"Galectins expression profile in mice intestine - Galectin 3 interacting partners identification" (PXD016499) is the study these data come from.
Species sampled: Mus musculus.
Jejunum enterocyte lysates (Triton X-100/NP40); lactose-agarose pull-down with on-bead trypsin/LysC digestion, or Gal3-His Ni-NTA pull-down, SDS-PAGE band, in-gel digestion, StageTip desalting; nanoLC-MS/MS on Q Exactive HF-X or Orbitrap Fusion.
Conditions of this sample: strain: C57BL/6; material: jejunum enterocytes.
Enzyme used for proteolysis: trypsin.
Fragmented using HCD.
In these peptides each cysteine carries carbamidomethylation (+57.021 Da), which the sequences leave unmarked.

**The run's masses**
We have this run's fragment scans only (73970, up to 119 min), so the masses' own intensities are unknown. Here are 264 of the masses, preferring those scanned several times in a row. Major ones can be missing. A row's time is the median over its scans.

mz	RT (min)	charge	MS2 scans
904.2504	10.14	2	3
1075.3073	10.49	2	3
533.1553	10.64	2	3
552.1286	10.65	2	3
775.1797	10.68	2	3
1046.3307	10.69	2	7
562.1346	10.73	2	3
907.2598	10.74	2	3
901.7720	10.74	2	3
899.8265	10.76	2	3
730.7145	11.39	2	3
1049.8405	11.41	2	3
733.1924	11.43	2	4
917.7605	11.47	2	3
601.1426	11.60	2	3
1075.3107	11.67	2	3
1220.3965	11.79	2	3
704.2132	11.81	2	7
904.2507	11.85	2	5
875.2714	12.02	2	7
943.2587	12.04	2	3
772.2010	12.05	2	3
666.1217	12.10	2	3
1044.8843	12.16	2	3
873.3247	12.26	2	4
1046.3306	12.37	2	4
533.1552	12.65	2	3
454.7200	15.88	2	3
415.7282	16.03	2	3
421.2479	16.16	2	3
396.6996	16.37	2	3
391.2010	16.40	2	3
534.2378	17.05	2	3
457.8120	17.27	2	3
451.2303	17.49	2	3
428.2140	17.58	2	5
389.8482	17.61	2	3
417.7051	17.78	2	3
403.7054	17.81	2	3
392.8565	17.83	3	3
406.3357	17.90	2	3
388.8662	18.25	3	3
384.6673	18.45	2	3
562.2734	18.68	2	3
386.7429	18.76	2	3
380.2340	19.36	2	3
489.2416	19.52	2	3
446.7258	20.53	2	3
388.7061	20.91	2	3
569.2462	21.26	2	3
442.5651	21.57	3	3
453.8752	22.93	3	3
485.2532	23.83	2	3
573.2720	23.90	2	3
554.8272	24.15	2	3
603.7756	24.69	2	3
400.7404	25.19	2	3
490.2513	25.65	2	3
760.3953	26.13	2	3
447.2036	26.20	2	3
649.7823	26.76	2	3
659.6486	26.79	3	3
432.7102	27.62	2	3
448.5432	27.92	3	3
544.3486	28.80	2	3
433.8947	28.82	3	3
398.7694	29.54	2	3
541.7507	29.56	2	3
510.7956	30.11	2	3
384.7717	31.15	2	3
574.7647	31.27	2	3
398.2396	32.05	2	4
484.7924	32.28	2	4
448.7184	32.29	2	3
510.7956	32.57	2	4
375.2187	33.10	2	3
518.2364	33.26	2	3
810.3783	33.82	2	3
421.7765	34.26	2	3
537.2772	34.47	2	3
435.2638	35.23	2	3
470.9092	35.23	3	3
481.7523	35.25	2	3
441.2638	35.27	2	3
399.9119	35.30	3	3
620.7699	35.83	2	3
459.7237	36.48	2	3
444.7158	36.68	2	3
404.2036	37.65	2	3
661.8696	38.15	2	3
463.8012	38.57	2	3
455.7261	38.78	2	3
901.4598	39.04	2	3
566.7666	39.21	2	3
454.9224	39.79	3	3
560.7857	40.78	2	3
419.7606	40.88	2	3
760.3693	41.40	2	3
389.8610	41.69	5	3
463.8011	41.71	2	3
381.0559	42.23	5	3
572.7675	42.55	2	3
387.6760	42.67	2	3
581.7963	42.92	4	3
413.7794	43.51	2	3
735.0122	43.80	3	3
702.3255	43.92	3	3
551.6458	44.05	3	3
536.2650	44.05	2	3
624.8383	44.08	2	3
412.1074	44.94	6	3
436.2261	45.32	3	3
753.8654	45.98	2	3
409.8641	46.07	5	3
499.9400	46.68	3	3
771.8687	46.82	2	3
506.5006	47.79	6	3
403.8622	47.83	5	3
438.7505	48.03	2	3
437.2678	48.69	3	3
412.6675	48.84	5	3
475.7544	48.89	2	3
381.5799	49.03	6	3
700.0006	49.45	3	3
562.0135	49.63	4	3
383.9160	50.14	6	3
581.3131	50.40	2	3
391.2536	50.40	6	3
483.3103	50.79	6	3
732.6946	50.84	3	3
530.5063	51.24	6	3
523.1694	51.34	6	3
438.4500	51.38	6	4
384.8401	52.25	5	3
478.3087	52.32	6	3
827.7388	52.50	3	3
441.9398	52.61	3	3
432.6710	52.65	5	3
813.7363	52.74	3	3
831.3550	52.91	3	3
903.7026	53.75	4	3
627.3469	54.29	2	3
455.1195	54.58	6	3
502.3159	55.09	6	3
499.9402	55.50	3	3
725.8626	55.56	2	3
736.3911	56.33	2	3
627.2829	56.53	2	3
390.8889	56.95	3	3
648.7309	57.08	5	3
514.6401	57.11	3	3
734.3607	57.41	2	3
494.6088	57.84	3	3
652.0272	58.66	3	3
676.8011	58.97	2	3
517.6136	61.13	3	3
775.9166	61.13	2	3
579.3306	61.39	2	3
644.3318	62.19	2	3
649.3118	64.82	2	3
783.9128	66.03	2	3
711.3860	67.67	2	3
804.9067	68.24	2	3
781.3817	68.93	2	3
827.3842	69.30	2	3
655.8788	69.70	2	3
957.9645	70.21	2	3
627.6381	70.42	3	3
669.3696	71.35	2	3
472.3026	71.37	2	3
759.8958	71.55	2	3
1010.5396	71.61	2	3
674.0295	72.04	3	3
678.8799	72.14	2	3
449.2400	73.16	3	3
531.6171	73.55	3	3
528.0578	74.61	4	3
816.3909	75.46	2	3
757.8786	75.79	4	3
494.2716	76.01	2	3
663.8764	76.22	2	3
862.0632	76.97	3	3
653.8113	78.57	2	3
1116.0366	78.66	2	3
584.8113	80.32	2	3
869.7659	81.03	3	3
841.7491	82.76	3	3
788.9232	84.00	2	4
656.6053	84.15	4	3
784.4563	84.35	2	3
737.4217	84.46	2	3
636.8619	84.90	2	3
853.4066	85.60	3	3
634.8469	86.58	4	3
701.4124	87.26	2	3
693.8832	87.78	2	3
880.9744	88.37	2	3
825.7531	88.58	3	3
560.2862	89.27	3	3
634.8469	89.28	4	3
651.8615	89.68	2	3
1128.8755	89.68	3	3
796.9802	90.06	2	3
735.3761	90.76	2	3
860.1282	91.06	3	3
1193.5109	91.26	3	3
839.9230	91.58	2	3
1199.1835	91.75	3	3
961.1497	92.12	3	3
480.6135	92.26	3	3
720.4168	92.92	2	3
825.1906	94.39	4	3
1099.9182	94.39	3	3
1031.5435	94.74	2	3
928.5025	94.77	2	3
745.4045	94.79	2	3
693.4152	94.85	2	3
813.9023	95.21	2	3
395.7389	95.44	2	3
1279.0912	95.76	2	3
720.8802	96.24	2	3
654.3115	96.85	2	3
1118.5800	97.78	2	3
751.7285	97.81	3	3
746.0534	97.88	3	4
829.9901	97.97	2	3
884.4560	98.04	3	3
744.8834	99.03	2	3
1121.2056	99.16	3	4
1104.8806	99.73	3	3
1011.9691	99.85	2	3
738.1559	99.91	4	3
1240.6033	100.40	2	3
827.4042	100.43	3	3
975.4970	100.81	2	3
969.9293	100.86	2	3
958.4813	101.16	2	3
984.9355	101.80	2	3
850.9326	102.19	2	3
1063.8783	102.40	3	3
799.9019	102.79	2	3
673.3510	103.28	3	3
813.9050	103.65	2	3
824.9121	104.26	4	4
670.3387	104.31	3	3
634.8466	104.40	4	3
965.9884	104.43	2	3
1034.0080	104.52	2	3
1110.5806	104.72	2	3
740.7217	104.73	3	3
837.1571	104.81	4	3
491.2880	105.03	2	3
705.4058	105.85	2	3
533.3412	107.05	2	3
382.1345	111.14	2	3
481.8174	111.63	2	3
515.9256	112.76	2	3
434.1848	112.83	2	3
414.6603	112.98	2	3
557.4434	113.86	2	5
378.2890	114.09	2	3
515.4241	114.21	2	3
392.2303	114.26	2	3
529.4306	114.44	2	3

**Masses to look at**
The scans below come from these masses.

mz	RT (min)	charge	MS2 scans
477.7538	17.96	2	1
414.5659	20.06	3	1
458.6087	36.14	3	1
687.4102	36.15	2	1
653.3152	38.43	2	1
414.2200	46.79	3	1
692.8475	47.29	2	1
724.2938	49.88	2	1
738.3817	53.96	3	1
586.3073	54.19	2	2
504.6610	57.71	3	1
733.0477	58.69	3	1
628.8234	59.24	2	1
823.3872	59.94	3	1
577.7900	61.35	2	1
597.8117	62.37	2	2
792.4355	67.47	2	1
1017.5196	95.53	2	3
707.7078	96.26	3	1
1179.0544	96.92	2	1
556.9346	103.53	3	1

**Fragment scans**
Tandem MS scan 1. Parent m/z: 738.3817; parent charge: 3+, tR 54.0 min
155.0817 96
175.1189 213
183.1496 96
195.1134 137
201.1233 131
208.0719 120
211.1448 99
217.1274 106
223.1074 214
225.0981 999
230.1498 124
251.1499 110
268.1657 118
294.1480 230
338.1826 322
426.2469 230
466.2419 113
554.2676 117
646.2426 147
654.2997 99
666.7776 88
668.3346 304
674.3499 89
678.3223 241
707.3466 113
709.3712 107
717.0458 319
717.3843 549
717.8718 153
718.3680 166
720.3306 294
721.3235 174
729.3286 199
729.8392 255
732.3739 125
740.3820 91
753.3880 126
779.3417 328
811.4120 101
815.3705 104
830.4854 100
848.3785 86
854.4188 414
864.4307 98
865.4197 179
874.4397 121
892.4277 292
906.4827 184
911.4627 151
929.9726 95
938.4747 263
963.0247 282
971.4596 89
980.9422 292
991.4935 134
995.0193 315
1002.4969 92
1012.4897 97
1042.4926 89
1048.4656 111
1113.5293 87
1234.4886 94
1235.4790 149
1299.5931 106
Explained peaks: 225.0981 b2; 230.1498 y2-CH4SO; 294.1480 y2; 338.1826 b3; 466.2419 b4; 668.3346 b11++; 709.3712 y18+++; 717.0458 parent-CH4SO+++; 717.3843 parent-CH4SO+++ 13C; 717.8718 b12++; 718.3680 b12++ 13C; 732.3739 parent-H2O+++; 753.3880 b13++; 854.4188 b15++; 874.4397 y15++; 906.4827 y16-CH4SO++; 929.9726 y16-NH3++; 938.4747 y16++; 963.0247 y17-CH4SO++; 995.0193 y17++
Suggested sequence: SHIQQLRVEEDVASDLVM[Oxidation]K (0.90)
Another precursor seems to contribute: HVNGQDQIVPGLYACGEAACASVHGANR, 4+, precursor 738.60. Ions: 175.1189 y1; 740.3820 y7; 779.3417 b7; 811.4120 y8; 892.4277 b8; 991.4935 b9; 1299.5931 y13

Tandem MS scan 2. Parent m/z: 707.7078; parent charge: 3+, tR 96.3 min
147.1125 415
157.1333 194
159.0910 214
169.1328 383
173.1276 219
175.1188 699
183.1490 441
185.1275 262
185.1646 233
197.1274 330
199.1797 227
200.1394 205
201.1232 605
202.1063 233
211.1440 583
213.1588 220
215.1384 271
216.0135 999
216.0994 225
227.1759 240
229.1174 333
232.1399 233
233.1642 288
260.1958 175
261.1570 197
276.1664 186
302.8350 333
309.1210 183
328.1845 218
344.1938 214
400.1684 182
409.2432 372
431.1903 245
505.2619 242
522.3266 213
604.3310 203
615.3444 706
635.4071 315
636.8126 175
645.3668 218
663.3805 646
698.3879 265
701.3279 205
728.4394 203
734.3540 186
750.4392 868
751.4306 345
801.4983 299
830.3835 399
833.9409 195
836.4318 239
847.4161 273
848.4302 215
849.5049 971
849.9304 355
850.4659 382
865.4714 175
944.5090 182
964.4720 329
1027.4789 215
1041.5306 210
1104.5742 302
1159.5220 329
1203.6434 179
Explained peaks: 147.1125 y1; 183.1490 a2; 211.1440 b2; 328.1845 int IVD; 344.1938 int PVF; 409.2432 y3; 505.2619 int DILY; 522.3266 y4; 635.4071 y5; 750.4392 y6; 830.3835 b7; 849.5049 y7; 1027.4789 b9-H2O; 1159.5220 b10
Suggested sequence: IPVFEDEQSNIVDILYVK (0.99)

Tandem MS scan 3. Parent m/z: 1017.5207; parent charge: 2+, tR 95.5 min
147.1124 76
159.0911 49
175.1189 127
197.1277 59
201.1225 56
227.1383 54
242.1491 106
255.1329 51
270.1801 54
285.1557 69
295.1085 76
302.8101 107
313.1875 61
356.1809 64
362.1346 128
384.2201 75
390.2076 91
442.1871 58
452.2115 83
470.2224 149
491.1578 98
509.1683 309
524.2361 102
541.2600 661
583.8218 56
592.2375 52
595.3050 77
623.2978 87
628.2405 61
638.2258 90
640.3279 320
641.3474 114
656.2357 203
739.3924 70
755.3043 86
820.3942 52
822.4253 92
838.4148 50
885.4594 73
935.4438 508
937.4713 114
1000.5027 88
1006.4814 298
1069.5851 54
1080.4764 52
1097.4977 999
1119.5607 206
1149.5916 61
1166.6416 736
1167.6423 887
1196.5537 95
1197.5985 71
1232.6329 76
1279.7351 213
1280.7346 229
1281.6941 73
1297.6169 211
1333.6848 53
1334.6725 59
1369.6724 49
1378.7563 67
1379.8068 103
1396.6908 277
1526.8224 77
Explained peaks: 175.1189 y1; 935.4438 b8
Suggested sequence: IPGMM[Oxidation]IFEIPETKNLER (0.15); or RYPGFMRVALSEPQPER picked at isotope +1 (0.15); or IPGM[Oxidation]MIFEIPETKNLER (0.10)

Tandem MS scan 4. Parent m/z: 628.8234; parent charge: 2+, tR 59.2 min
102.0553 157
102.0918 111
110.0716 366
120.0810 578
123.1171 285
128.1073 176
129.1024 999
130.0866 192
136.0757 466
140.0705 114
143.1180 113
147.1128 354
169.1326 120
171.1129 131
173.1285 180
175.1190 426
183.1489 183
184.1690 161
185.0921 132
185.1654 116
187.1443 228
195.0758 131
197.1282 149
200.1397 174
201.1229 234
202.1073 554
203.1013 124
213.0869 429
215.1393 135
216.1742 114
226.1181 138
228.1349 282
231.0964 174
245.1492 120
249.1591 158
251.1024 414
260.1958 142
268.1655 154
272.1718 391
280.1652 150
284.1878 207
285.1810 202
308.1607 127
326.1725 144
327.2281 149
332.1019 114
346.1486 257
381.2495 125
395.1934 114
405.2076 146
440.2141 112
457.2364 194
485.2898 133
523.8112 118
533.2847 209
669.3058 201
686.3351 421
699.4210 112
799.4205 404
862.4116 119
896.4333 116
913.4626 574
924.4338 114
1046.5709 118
Explained peaks: 102.0553 a1; 110.0716 Imm-H; 120.0810 Imm-F; 175.1190 y1; 203.1013 a2; 213.0869 b2-H2O; 231.0964 b2; 272.1718 y2; 326.1725 b3-H2O; 440.2141 b4-H2O; 457.2364 y7++; 533.2847 y4; 669.3058 y5-NH3; 686.3351 y5; 799.4205 y6; 896.4333 y7-NH3; 913.4626 y7
Suggested sequence: ETLNLH[Oxidation]FNPR (0.90)

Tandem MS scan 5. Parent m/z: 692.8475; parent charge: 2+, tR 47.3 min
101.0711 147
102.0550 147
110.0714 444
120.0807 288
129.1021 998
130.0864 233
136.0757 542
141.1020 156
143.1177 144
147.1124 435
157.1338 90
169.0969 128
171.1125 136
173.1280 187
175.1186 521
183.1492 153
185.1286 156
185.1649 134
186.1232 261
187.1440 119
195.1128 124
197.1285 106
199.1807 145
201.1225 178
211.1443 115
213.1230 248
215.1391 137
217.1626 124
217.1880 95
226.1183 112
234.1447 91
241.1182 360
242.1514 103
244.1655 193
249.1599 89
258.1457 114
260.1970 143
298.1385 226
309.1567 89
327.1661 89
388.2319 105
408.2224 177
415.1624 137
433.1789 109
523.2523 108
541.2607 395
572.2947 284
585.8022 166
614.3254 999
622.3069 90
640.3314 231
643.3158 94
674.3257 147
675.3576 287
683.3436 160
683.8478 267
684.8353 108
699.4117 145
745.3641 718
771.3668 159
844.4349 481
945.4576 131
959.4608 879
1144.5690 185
Explained peaks: 102.0550 Imm-E; 175.1186 y1; 186.1232 int GK; 213.1230 a2; 241.1182 b2; 298.1385 b3; 388.2319 y3; 408.2224 b4-H2O; 523.2523 b5-H2O; 541.2607 b5; 614.3254 y5; 640.3314 b6; 683.8478 parent-H2O++; 745.3641 y6; 771.3668 b7; 844.4349 y7; 959.4608 y8; 1144.5690 y10
Suggested sequence: [Delta:H(2)C(2)]-VDGKDVMPEVNR (0.70)

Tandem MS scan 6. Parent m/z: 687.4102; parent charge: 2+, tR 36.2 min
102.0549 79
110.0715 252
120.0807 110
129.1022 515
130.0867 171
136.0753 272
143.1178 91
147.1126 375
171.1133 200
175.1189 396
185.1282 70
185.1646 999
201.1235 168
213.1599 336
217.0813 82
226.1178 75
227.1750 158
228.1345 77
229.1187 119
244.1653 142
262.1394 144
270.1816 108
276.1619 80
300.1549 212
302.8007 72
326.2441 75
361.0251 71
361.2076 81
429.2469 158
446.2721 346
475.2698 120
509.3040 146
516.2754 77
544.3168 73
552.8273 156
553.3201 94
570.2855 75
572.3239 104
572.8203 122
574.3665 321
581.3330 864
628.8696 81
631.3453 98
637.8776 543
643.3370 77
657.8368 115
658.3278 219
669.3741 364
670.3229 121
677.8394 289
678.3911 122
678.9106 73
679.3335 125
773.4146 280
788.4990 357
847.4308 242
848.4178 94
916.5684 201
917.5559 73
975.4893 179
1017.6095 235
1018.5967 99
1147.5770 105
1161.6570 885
Explained peaks: 143.1178 int IG-CO; 171.1133 int IG; 175.1189 y1; 185.1646 a2; 213.1599 b2; 270.1816 b3; 429.2469 y4-NH3; 446.2721 y4; 509.3040 y9++; 552.8273 y10++; 572.3239 y11-H2O++; 572.8203 y11-NH3++; 574.3665 y5; 581.3330 y11++; 628.8696 y12-H2O++; 637.8776 y12++; 788.4990 y7; 1017.6095 y9; 1161.6570 y11
Suggested sequence: VIGSTQTIKGITR (0.99)

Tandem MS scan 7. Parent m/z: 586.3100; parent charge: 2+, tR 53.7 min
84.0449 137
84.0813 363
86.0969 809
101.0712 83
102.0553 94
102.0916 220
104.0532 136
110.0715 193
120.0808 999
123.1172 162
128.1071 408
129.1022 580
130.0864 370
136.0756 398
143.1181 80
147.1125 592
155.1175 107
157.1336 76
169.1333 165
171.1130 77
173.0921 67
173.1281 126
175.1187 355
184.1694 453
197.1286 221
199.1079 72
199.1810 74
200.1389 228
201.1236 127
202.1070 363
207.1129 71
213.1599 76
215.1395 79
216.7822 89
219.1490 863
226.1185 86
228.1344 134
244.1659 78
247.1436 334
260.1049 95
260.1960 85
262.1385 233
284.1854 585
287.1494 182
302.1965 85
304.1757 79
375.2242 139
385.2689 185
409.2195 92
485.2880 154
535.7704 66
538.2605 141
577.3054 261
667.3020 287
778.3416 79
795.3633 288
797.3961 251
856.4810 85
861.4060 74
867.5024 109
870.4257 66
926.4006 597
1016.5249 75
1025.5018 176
Explained peaks: 84.0813 Imm-K-NH3; 86.0969 Imm-L/I; 128.1071 a1; 129.1022 y1-H2O; 130.0864 y1-NH3; 147.1125 y1; 262.1385 y2; 375.2242 y3; 577.3054 parent-H2O++; 797.3961 b6; 856.4810 y7; 1016.5249 y8; 1025.5018 b8
Suggested sequence: [Acetyl]-LCLRPDIDK (0.90)

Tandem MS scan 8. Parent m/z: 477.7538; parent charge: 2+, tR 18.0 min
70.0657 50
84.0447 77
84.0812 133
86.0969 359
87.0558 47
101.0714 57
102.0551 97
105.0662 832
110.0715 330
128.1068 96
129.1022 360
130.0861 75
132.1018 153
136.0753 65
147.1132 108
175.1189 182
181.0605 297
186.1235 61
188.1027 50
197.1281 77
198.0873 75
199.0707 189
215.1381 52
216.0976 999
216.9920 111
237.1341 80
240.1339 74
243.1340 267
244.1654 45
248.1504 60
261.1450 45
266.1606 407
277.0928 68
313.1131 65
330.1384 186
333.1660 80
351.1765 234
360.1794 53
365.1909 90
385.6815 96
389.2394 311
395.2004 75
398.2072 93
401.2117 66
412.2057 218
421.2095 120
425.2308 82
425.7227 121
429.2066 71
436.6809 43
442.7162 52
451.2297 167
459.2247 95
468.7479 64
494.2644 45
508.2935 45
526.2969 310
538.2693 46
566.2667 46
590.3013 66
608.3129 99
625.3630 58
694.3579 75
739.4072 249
Explained peaks: 84.0447 Imm-E-H2O; 84.0812 Imm-K-NH3; 86.0969 Imm-L/I; 87.0558 Imm-N; 101.0714 Imm-Q; 102.0551 Imm-E; 110.0715 Imm-H; 132.1018 y1; 188.1027 a2; 198.0873 b2-H2O; 199.0707 b2-NH3; 216.0976 b2; 237.1341 int VH; 243.1340 y2-H2O; 261.1450 y2; 266.1606 int HK; 313.1131 b3-NH3; 330.1384 b3; 351.1765 int NVH; 389.2394 y3; 395.2004 int HKE; 401.2117 a4; 412.2057 b7++; 425.2308 y7-H2O++; 425.7227 y7-NH3++; 429.2066 b4; 468.7479 parent-H2O++; 508.2935 y4-H2O; 526.2969 y4; 538.2693 a5; 566.2667 b5; 625.3630 y5; 694.3579 b6; 739.4072 y6
Suggested sequence: SQNVHKEL (0.99)

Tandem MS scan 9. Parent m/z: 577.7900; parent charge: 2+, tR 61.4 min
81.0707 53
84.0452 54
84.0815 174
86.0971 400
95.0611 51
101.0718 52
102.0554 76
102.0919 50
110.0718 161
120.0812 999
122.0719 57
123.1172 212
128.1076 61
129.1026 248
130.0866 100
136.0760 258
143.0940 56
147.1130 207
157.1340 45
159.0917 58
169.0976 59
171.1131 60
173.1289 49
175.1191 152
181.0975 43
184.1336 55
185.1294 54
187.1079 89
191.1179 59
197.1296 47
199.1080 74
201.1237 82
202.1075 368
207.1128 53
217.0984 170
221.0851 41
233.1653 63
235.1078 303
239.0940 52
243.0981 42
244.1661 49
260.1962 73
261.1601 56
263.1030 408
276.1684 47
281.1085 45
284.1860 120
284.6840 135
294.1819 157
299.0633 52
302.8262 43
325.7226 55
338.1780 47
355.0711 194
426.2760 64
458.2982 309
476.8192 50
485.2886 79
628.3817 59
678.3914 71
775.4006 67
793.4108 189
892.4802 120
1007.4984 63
Explained peaks: 84.0815 Imm-K-NH3; 86.0971 Imm-L/I; 120.0812 Imm-F; 129.1026 y1-H2O; 130.0866 y1-NH3; 136.0760 Imm-Y; 147.1130 y1; 171.1131 int PT-CO; 181.0975 int PT-H2O; 199.1080 int PT; 235.1078 a2; 260.1962 y2; 263.1030 b2; 458.2982 y4; 775.4006 y7-H2O; 793.4108 y7; 892.4802 y8; 1007.4984 y9
Suggested sequence: FDVS[Formyl]GYPTIK (0.45); or FDVS[Formyl]GYPTLK (0.45)

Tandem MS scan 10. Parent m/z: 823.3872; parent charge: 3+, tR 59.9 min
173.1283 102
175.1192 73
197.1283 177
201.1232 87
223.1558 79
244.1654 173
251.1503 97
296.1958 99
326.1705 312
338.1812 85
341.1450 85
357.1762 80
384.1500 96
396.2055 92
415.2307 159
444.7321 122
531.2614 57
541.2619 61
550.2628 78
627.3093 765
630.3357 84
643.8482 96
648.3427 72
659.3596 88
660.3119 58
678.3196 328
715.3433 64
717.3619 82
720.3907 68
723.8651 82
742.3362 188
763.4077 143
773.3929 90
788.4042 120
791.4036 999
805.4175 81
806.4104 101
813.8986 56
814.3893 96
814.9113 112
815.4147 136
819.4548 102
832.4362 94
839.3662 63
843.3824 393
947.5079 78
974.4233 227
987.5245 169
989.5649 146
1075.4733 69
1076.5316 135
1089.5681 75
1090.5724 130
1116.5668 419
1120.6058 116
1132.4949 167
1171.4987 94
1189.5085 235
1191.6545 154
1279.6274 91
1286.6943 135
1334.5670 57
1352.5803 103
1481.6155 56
Explained peaks: 173.1283 int IS-CO; 197.1283 int PV; 201.1232 int IS; 223.1558 a2; 244.1654 y2; 251.1503 b2; 326.1705 int PVE; 338.1812 b3; 341.1450 int PDQ; 357.1762 int DQL; 384.1500 int PDGN; 396.2055 b7++; 415.2307 y4; 444.7321 b8++; 550.2628 b5; 627.3093 y6; 660.3119 b6-H2O; 678.3196 b6; 742.3362 y7; 763.4077 a7; 773.3929 b7-H2O; 791.4036 b7; 839.3662 y16++; 843.3824 y8; 974.4233 y9; 987.5245 b9; 1075.4733 y10; 1116.5668 b10; 1132.4949 y11; 1171.4987 y12-H2O; 1189.5085 y12; 1279.6274 b11; 1334.5670 y13-H2O; 1352.5803 y13; 1481.6155 y14
Suggested sequence: HISPDQLPVEYGGTMTDPDGNPK (0.99)

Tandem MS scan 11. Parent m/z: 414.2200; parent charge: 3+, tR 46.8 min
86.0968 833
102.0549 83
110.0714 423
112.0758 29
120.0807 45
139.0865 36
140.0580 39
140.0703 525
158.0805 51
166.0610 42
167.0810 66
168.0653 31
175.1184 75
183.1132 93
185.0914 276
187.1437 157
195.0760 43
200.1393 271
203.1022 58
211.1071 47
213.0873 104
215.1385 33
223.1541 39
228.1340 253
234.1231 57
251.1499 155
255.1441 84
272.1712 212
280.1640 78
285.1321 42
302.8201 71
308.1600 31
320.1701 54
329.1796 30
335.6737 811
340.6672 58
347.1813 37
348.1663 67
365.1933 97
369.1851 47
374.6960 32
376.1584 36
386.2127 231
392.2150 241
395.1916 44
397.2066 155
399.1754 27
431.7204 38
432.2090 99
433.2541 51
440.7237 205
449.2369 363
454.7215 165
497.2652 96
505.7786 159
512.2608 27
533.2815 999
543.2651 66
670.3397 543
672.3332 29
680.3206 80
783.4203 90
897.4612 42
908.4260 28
Relative to scan 4, the neutral mass is about 15.99 Da lighter. Recurring here: scan 4's y1, y2 and y4. Shifted by that mass, divided by the ion's charge: that scan's y5 to 670.3397, y6 to 783.4203, y7 to 897.4612, y7++ to 449.2369.
Explained peaks: 86.0968 Imm-L/I; 102.0549 a1; 110.0714 Imm-H; 120.0807 Imm-F; 175.1184 y1; 187.1437 int TL-CO; 200.1393 int LN-CO; 203.1022 a2; 213.0873 b2-H2O; 215.1385 int TL; 223.1541 int LH-CO; 228.1340 int LN; 251.1499 int LH; 255.1441 y2-NH3; 272.1712 y2; 285.1321 int HF; 329.1796 int TLN; 335.6737 y5++; 365.1933 int NLH; 369.1851 y3-NH3; 386.2127 y3; 392.2150 y6++; 399.1754 int HFN; 440.7237 y7-NH3++; 449.2369 y7++; 497.2652 y8-NH3++; 505.7786 y8++; 512.2608 int NLHF; 533.2815 y4; 670.3397 y5; 783.4203 y6; 897.4612 y7
Suggested sequence: ETLNLHFNPR (0.99)

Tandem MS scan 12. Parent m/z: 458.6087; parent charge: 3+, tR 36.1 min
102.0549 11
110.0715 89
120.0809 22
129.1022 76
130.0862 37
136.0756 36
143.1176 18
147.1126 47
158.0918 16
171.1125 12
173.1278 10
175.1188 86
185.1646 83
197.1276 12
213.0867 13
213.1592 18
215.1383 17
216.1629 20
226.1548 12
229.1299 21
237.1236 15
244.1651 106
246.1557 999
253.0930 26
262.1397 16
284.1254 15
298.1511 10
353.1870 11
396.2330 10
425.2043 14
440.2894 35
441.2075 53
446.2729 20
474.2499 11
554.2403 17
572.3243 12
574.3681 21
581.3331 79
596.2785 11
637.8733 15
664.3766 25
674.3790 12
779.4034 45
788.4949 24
The same neutral mass as scan 6, at another charge and at about the same time. Shared peaks include scan 6's b2, y1, y4, y5, y7, y11++ and y12++.
Explained peaks: 158.0918 y1-NH3; 175.1188 y1; 185.1646 a2; 213.1592 b2; 446.2729 y4; 572.3243 y11-H2O++; 574.3681 y5; 581.3331 y11++; 637.8733 y12++; 788.4949 y7
Suggested sequence: VIGSTQTIKGITR (0.99)

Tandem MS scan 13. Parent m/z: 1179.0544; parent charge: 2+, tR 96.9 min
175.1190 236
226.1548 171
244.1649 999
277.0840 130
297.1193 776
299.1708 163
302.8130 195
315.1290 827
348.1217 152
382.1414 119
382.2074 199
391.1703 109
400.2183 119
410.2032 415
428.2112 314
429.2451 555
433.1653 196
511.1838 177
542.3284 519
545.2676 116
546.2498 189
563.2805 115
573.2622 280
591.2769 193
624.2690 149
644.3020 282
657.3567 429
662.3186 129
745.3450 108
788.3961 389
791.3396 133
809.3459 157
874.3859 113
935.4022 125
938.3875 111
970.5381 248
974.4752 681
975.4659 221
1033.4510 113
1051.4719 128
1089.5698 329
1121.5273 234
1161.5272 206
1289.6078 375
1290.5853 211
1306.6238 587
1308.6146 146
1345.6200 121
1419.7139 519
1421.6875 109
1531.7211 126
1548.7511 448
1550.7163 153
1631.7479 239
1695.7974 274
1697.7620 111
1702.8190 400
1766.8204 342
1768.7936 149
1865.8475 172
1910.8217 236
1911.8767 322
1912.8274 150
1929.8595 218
Explained peaks: 226.1548 y2-H2O; 244.1649 y2; 277.0840 int M[Oxidation]E; 297.1193 b3-H2O; 299.1708 int GQL; 315.1290 b3; 348.1217 int AM[Oxidation]E; 382.1414 int YAM[Oxidation]; 400.2183 a4; 410.2032 b4-H2O; 428.2112 b4; 429.2451 y4; 511.1838 int YAM[Oxidation]E; 542.3284 y5; 563.2805 a5; 573.2622 b5-H2O; 591.2769 b5; 644.3020 b6-H2O; 657.3567 y6; 662.3186 b6; 745.3450 b7-CH4SO; 788.3961 y7; 791.3396 b7-H2O; 809.3459 b7; 938.3875 b8; 974.4752 y8; 1051.4719 b9; 1161.5272 b10-H2O; 1289.6078 y11-NH3; 1306.6238 y11; 1419.7139 y12; 1531.7211 y13-NH3; 1548.7511 y13; 1695.7974 y14; 1702.8190 y15-CH4SO; 1766.8204 y15; 1911.8767 y16-H2O
Suggested sequence: EGQLYAM[Oxidation]ELQGFWMDIGQPK (0.99)

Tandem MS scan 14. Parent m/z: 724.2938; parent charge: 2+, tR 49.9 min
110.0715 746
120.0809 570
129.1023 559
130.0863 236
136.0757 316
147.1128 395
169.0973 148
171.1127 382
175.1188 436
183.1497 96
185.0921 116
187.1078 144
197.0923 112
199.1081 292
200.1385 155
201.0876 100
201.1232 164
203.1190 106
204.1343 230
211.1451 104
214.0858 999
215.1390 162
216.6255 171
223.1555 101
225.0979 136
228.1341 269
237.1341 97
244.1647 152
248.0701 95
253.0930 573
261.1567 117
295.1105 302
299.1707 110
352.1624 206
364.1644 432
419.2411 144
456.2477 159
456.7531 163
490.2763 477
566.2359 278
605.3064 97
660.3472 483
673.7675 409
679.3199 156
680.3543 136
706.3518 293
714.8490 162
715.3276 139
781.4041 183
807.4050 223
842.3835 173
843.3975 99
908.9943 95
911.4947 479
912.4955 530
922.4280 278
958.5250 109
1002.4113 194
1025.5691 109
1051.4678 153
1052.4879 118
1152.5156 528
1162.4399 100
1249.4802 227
Explained peaks: 129.1023 y1-H2O; 130.0863 y1-NH3; 136.0757 Imm-Y; 147.1128 y1; 171.1127 a2; 187.1078 y2-NH3; 199.1081 b2; 204.1343 y2; 364.1644 y3; 566.2359 y4; 673.7675 y10++; 679.3199 y5; 842.3835 y6; 1002.4113 y7; 1162.4399 y8; 1249.4802 y9
Suggested sequence: TPSCCYLW[Oxidation]CGK (0.90)

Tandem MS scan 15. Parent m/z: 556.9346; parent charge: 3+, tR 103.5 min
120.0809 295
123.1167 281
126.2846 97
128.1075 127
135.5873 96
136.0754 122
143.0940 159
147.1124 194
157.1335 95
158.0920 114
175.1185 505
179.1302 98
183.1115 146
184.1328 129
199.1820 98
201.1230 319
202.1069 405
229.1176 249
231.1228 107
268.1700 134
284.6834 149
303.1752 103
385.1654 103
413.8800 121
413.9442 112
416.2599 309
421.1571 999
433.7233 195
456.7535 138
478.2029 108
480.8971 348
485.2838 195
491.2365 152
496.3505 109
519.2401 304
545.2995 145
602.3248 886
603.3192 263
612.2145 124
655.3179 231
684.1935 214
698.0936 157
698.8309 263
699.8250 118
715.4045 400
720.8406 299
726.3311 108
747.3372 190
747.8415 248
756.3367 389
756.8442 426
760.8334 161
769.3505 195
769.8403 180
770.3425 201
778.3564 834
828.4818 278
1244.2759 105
Explained peaks: 158.0920 y1-NH3; 175.1185 y1; 201.1230 a2; 229.1176 b2; 303.1752 y2; 416.2599 y3; 480.8971 y12+++; 491.2365 y8++; 519.2401 y13+++; 545.2995 y4; 602.3248 y5; 655.3179 y11++; 715.4045 y6; 720.8406 y12++; 769.3505 y13-H2O++; 769.8403 y13-NH3++; 770.3425 y13-NH3++ 13C; 778.3564 y13++; 828.4818 y7
Suggested sequence: IDMNLTDLLGELQR with a calcium ion in place of two protons (+37.947 Da); the site is not settled (0.90)

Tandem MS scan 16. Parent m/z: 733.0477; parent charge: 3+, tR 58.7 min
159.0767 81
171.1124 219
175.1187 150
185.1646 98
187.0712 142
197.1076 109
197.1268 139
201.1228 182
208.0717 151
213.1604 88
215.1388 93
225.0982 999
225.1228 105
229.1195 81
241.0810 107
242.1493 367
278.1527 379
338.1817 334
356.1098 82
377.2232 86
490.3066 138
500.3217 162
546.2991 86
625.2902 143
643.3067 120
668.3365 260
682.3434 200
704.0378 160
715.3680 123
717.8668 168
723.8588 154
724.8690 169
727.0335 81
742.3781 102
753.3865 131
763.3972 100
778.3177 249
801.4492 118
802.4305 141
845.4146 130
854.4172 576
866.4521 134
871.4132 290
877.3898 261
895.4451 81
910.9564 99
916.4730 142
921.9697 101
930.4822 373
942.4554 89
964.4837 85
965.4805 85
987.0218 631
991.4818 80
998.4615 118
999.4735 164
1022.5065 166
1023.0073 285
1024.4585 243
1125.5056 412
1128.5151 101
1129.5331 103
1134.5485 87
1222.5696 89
Relative to scan 1, the neutral mass is about 16.00 Da lighter. Shared peaks include that scan's b2, b3, b11++, b12++, b13++ and b15++. Moved by the same mass, divided by the ion's charge: scan 1's y2 to 278.1527, y15++ to 866.4521, y16++ to 930.4822, y17++ to 987.0218, y18+++ to 704.0378.
Explained peaks: 159.0767 int AS; 185.1646 int LV-CO; 201.1228 int VE-CO; 213.1604 int LV; 225.0982 b2; 229.1195 int VE; 278.1527 y2; 338.1817 b3; 377.2232 y3; 490.3066 y4; 546.2991 b9++; 668.3365 b11++; 704.0378 y18+++; 717.8668 b12++; 727.0335 parent-H2O+++; 753.3865 b13++; 763.3972 y7; 802.4305 y14++; 845.4146 b15-H2O++; 854.4172 b15++; 866.4521 y15++; 910.9564 b16++; 921.9697 y16-NH3++; 930.4822 y16++; 987.0218 y17++
Suggested sequence: SHIQQLRVEEDVASDLVMK (0.99)
Another precursor seems to contribute: GLAVTFVSDENDAK, 2+, precursor 733.36. Ions: 171.1124 b2; 242.1493 b3; 778.3177 y7; 877.3898 y8; 1024.4585 y9; 1125.5056 y10

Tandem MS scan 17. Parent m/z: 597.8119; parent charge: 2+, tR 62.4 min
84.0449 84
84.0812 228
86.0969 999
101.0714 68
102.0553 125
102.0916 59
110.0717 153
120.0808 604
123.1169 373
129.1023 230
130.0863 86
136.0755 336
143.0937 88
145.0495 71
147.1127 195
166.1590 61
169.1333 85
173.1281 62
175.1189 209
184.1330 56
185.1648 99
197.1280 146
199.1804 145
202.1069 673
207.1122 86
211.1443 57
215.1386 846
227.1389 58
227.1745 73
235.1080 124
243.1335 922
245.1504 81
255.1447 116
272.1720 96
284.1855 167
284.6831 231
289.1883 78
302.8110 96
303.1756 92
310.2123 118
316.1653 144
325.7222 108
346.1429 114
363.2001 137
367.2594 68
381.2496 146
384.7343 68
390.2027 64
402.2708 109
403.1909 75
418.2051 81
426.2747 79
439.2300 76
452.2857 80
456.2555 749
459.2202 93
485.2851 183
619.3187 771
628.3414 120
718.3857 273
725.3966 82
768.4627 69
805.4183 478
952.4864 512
Explained peaks: 84.0449 Imm-E-H2O; 86.0969 Imm-L/I; 102.0553 Imm-E; 120.0808 Imm-F; 136.0755 Imm-Y; 175.1189 y1; 207.1122 int FS-CO; 215.1386 a2; 235.1080 int FS; 243.1335 b2; 255.1447 y2-NH3; 272.1720 y2; 390.2027 b3; 439.2300 y4-NH3; 456.2555 y4; 459.2202 b4-H2O; 619.3187 y5; 718.3857 y6; 805.4183 y7; 952.4864 y8
Suggested sequence: LEFSVYPSPR (0.99)

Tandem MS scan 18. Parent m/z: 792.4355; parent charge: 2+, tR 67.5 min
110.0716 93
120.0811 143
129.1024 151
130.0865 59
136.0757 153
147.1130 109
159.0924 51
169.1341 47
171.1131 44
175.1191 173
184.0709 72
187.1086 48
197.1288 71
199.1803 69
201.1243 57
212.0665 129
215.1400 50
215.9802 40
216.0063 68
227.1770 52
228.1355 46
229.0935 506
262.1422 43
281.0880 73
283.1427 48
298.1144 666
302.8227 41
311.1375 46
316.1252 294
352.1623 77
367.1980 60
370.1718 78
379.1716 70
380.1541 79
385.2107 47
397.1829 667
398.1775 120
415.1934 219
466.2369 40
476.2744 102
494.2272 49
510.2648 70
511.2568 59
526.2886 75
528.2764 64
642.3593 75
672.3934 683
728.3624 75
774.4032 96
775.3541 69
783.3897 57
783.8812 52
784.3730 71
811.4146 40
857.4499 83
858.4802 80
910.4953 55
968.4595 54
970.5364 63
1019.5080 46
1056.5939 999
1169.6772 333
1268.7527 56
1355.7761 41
Explained peaks: 129.1024 y1-H2O; 130.0865 y1-NH3; 147.1130 y1; 169.1341 int VP-CO; 187.1086 int SV; 197.1288 int VP; 201.1243 int VT; 212.0665 b2-NH3; 215.1400 int TL; 229.0935 b2; 262.1422 y2; 298.1144 b3-H2O; 316.1252 b3; 385.2107 int PTSV; 397.1829 b4-H2O; 415.1934 b4; 476.2744 y4; 510.2648 b5-H2O; 511.2568 b5-NH3; 526.2886 int PVTLD; 528.2764 b5; 672.3934 y6; 1056.5939 y10; 1169.6772 y11; 1268.7527 y12; 1355.7761 y13
Suggested sequence: NNSVLPTSVPVTLDK (0.99)

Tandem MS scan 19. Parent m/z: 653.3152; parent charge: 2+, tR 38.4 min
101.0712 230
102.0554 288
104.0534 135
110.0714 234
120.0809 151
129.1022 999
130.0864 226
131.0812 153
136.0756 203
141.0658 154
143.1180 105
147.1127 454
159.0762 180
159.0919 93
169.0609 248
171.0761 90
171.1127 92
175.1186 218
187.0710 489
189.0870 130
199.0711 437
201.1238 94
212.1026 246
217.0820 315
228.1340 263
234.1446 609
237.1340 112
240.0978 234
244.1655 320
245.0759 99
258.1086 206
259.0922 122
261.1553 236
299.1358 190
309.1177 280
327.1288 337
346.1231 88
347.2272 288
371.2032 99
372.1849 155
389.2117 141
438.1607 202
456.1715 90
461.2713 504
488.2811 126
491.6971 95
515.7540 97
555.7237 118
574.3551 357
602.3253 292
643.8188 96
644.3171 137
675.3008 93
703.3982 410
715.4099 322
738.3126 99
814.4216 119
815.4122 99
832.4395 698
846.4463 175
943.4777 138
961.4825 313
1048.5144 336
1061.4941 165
Explained peaks: 102.0554 a1; 129.1022 y1-H2O; 130.0864 y1-NH3; 147.1127 y1; 159.0762 a2; 169.0609 b2-H2O; 187.0710 b2; 189.0870 int SE-CO; 199.0711 int SE-H2O; 201.1238 int LS; 217.0820 int SE; 228.1340 int IN; 234.1446 y2; 240.0978 b3-H2O; 258.1086 b3; 259.0922 int EE; 327.1288 b4-H2O; 346.1231 int SEE; 347.2272 y3; 456.1715 b5-H2O; 461.2713 y4; 515.7540 y9-H2O++; 574.3551 y5; 703.3982 y6; 814.4216 y7-H2O; 815.4122 y7-NH3; 832.4395 y7; 943.4777 y8-H2O; 961.4825 y8; 1048.5144 y9
Suggested sequence: EGASEEEINLSK (0.99)
Another precursor seems to contribute: M[Oxidation]SM[Oxidation]KEVDEQMLNVQNK, 3+, precursor 652.63. Ions: 261.1553 y2; 389.2117 y3; 488.2811 y4; 602.3253 y5; 715.4099 y6; 738.3126 b6; 846.4463 y7

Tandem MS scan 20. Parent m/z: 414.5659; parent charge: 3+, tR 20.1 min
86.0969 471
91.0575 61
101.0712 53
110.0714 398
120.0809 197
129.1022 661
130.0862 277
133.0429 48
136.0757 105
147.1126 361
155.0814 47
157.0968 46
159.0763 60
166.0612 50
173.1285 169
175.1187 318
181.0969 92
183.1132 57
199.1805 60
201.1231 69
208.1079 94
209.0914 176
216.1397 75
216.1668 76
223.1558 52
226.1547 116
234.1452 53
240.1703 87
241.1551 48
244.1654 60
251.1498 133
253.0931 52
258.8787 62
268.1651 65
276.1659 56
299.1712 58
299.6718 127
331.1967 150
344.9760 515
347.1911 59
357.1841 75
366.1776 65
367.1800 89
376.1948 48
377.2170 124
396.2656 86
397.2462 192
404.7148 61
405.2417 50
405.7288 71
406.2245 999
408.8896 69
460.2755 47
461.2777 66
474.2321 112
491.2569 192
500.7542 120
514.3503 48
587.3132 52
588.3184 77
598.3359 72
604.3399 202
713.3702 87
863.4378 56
Explained peaks: 86.0969 Imm-L/I; 110.0714 Imm-H; 120.0809 Imm-F; 129.1022 y1-H2O; 130.0862 y1-NH3; 133.0429 Imm-C(cam); 147.1126 y1; 157.0968 y3-H2O++; 234.1452 y2; 331.1967 y3; 408.8896 parent-NH3+++; 500.7542 y8++; 863.4378 y7
Suggested sequence: KLHFCPKPSK (0.99)

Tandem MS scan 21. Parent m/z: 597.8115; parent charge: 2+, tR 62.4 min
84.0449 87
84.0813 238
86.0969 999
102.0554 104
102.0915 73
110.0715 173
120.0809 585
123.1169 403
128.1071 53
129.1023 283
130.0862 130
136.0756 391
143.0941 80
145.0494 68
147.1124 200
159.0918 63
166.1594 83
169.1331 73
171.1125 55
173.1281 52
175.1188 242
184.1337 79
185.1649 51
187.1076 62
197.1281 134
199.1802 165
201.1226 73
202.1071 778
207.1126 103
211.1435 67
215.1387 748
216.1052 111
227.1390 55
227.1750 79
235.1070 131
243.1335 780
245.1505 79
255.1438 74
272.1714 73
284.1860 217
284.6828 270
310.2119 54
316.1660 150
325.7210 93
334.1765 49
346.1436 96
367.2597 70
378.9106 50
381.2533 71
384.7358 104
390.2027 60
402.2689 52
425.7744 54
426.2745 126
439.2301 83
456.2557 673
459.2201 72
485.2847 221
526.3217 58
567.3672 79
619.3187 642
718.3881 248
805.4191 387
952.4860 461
The same precursor as scan 17 and at about the same time. Recurring here: scan 17's b3, y1, y2, y4, y5, y6, y7 and y8.
Explained peaks: 84.0449 Imm-E-H2O; 86.0969 Imm-L/I; 102.0554 Imm-E; 120.0809 Imm-F; 136.0756 Imm-Y; 175.1188 y1; 187.1076 int SV; 207.1126 int FS-CO; 215.1387 a2; 235.1070 int FS; 243.1335 b2; 255.1438 y2-NH3; 272.1714 y2; 316.1660 int FSV-H2O; 334.1765 int FSV; 390.2027 b3; 439.2301 y4-NH3; 456.2557 y4; 459.2201 b4-H2O; 619.3187 y5; 718.3881 y6; 805.4191 y7; 952.4860 y8
Suggested sequence: LEFSVYPSPR (0.99)

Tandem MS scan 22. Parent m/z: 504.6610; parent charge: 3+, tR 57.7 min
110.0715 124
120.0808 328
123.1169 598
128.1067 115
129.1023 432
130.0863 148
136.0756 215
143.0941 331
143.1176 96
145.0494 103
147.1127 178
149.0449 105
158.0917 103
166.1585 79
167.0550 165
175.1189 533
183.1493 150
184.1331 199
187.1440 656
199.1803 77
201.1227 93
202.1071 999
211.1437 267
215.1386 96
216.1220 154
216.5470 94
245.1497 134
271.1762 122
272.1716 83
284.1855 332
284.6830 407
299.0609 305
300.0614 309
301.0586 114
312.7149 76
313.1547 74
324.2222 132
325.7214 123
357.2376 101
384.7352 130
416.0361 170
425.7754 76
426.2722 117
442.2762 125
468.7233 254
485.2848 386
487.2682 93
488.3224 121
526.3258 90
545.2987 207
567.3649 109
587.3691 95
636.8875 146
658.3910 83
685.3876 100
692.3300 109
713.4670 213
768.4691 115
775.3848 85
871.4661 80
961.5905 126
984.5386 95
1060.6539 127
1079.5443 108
Explained peaks: 120.0808 Imm-F; 158.0917 y1-NH3; 175.1189 y1; 271.1762 y2-NH3; 357.2376 y6++; 488.3224 y4; 587.3691 y10++; 713.4670 y6; 961.5905 y8; 1060.6539 y9
Suggested sequence: KPLIVFTPKSLLR (0.99)

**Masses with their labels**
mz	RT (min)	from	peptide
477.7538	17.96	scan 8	SQNVHKEL
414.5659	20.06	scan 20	KLHFCPKPSK
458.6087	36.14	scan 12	VIGSTQTIKGITR
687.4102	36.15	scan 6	VIGSTQTIKGITR
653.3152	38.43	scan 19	EGASEEEINLSK
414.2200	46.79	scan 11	ETLNLHFNPR
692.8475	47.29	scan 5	[Delta:H(2)C(2)]-VDGKDVMPEVNR (uncertain)
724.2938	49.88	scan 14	TPSCCYLW[Oxidation]CGK
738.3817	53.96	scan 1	SHIQQLRVEEDVASDLVM[Oxidation]K
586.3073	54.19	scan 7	[Acetyl]-LCLRPDIDK
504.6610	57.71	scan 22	KPLIVFTPKSLLR
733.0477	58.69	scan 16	SHIQQLRVEEDVASDLVMK
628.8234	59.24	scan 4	ETLNLH[Oxidation]FNPR
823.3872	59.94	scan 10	HISPDQLPVEYGGTMTDPDGNPK
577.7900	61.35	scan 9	FDVS[Formyl]GYPTIK (I or L uncertain)
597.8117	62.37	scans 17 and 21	LEFSVYPSPR
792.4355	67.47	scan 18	NNSVLPTSVPVTLDK
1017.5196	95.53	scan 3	IPGMM[Oxidation]IFEIPETKNLER (only a guess)
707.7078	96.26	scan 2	IPVFEDEQSNIVDILYVK
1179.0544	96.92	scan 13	EGQLYAM[Oxidation]ELQGFWMDIGQPK
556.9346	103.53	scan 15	IDMNLTDLLGELQR with a calcium ion in place of two protons (+37.947 Da) (unlocalised)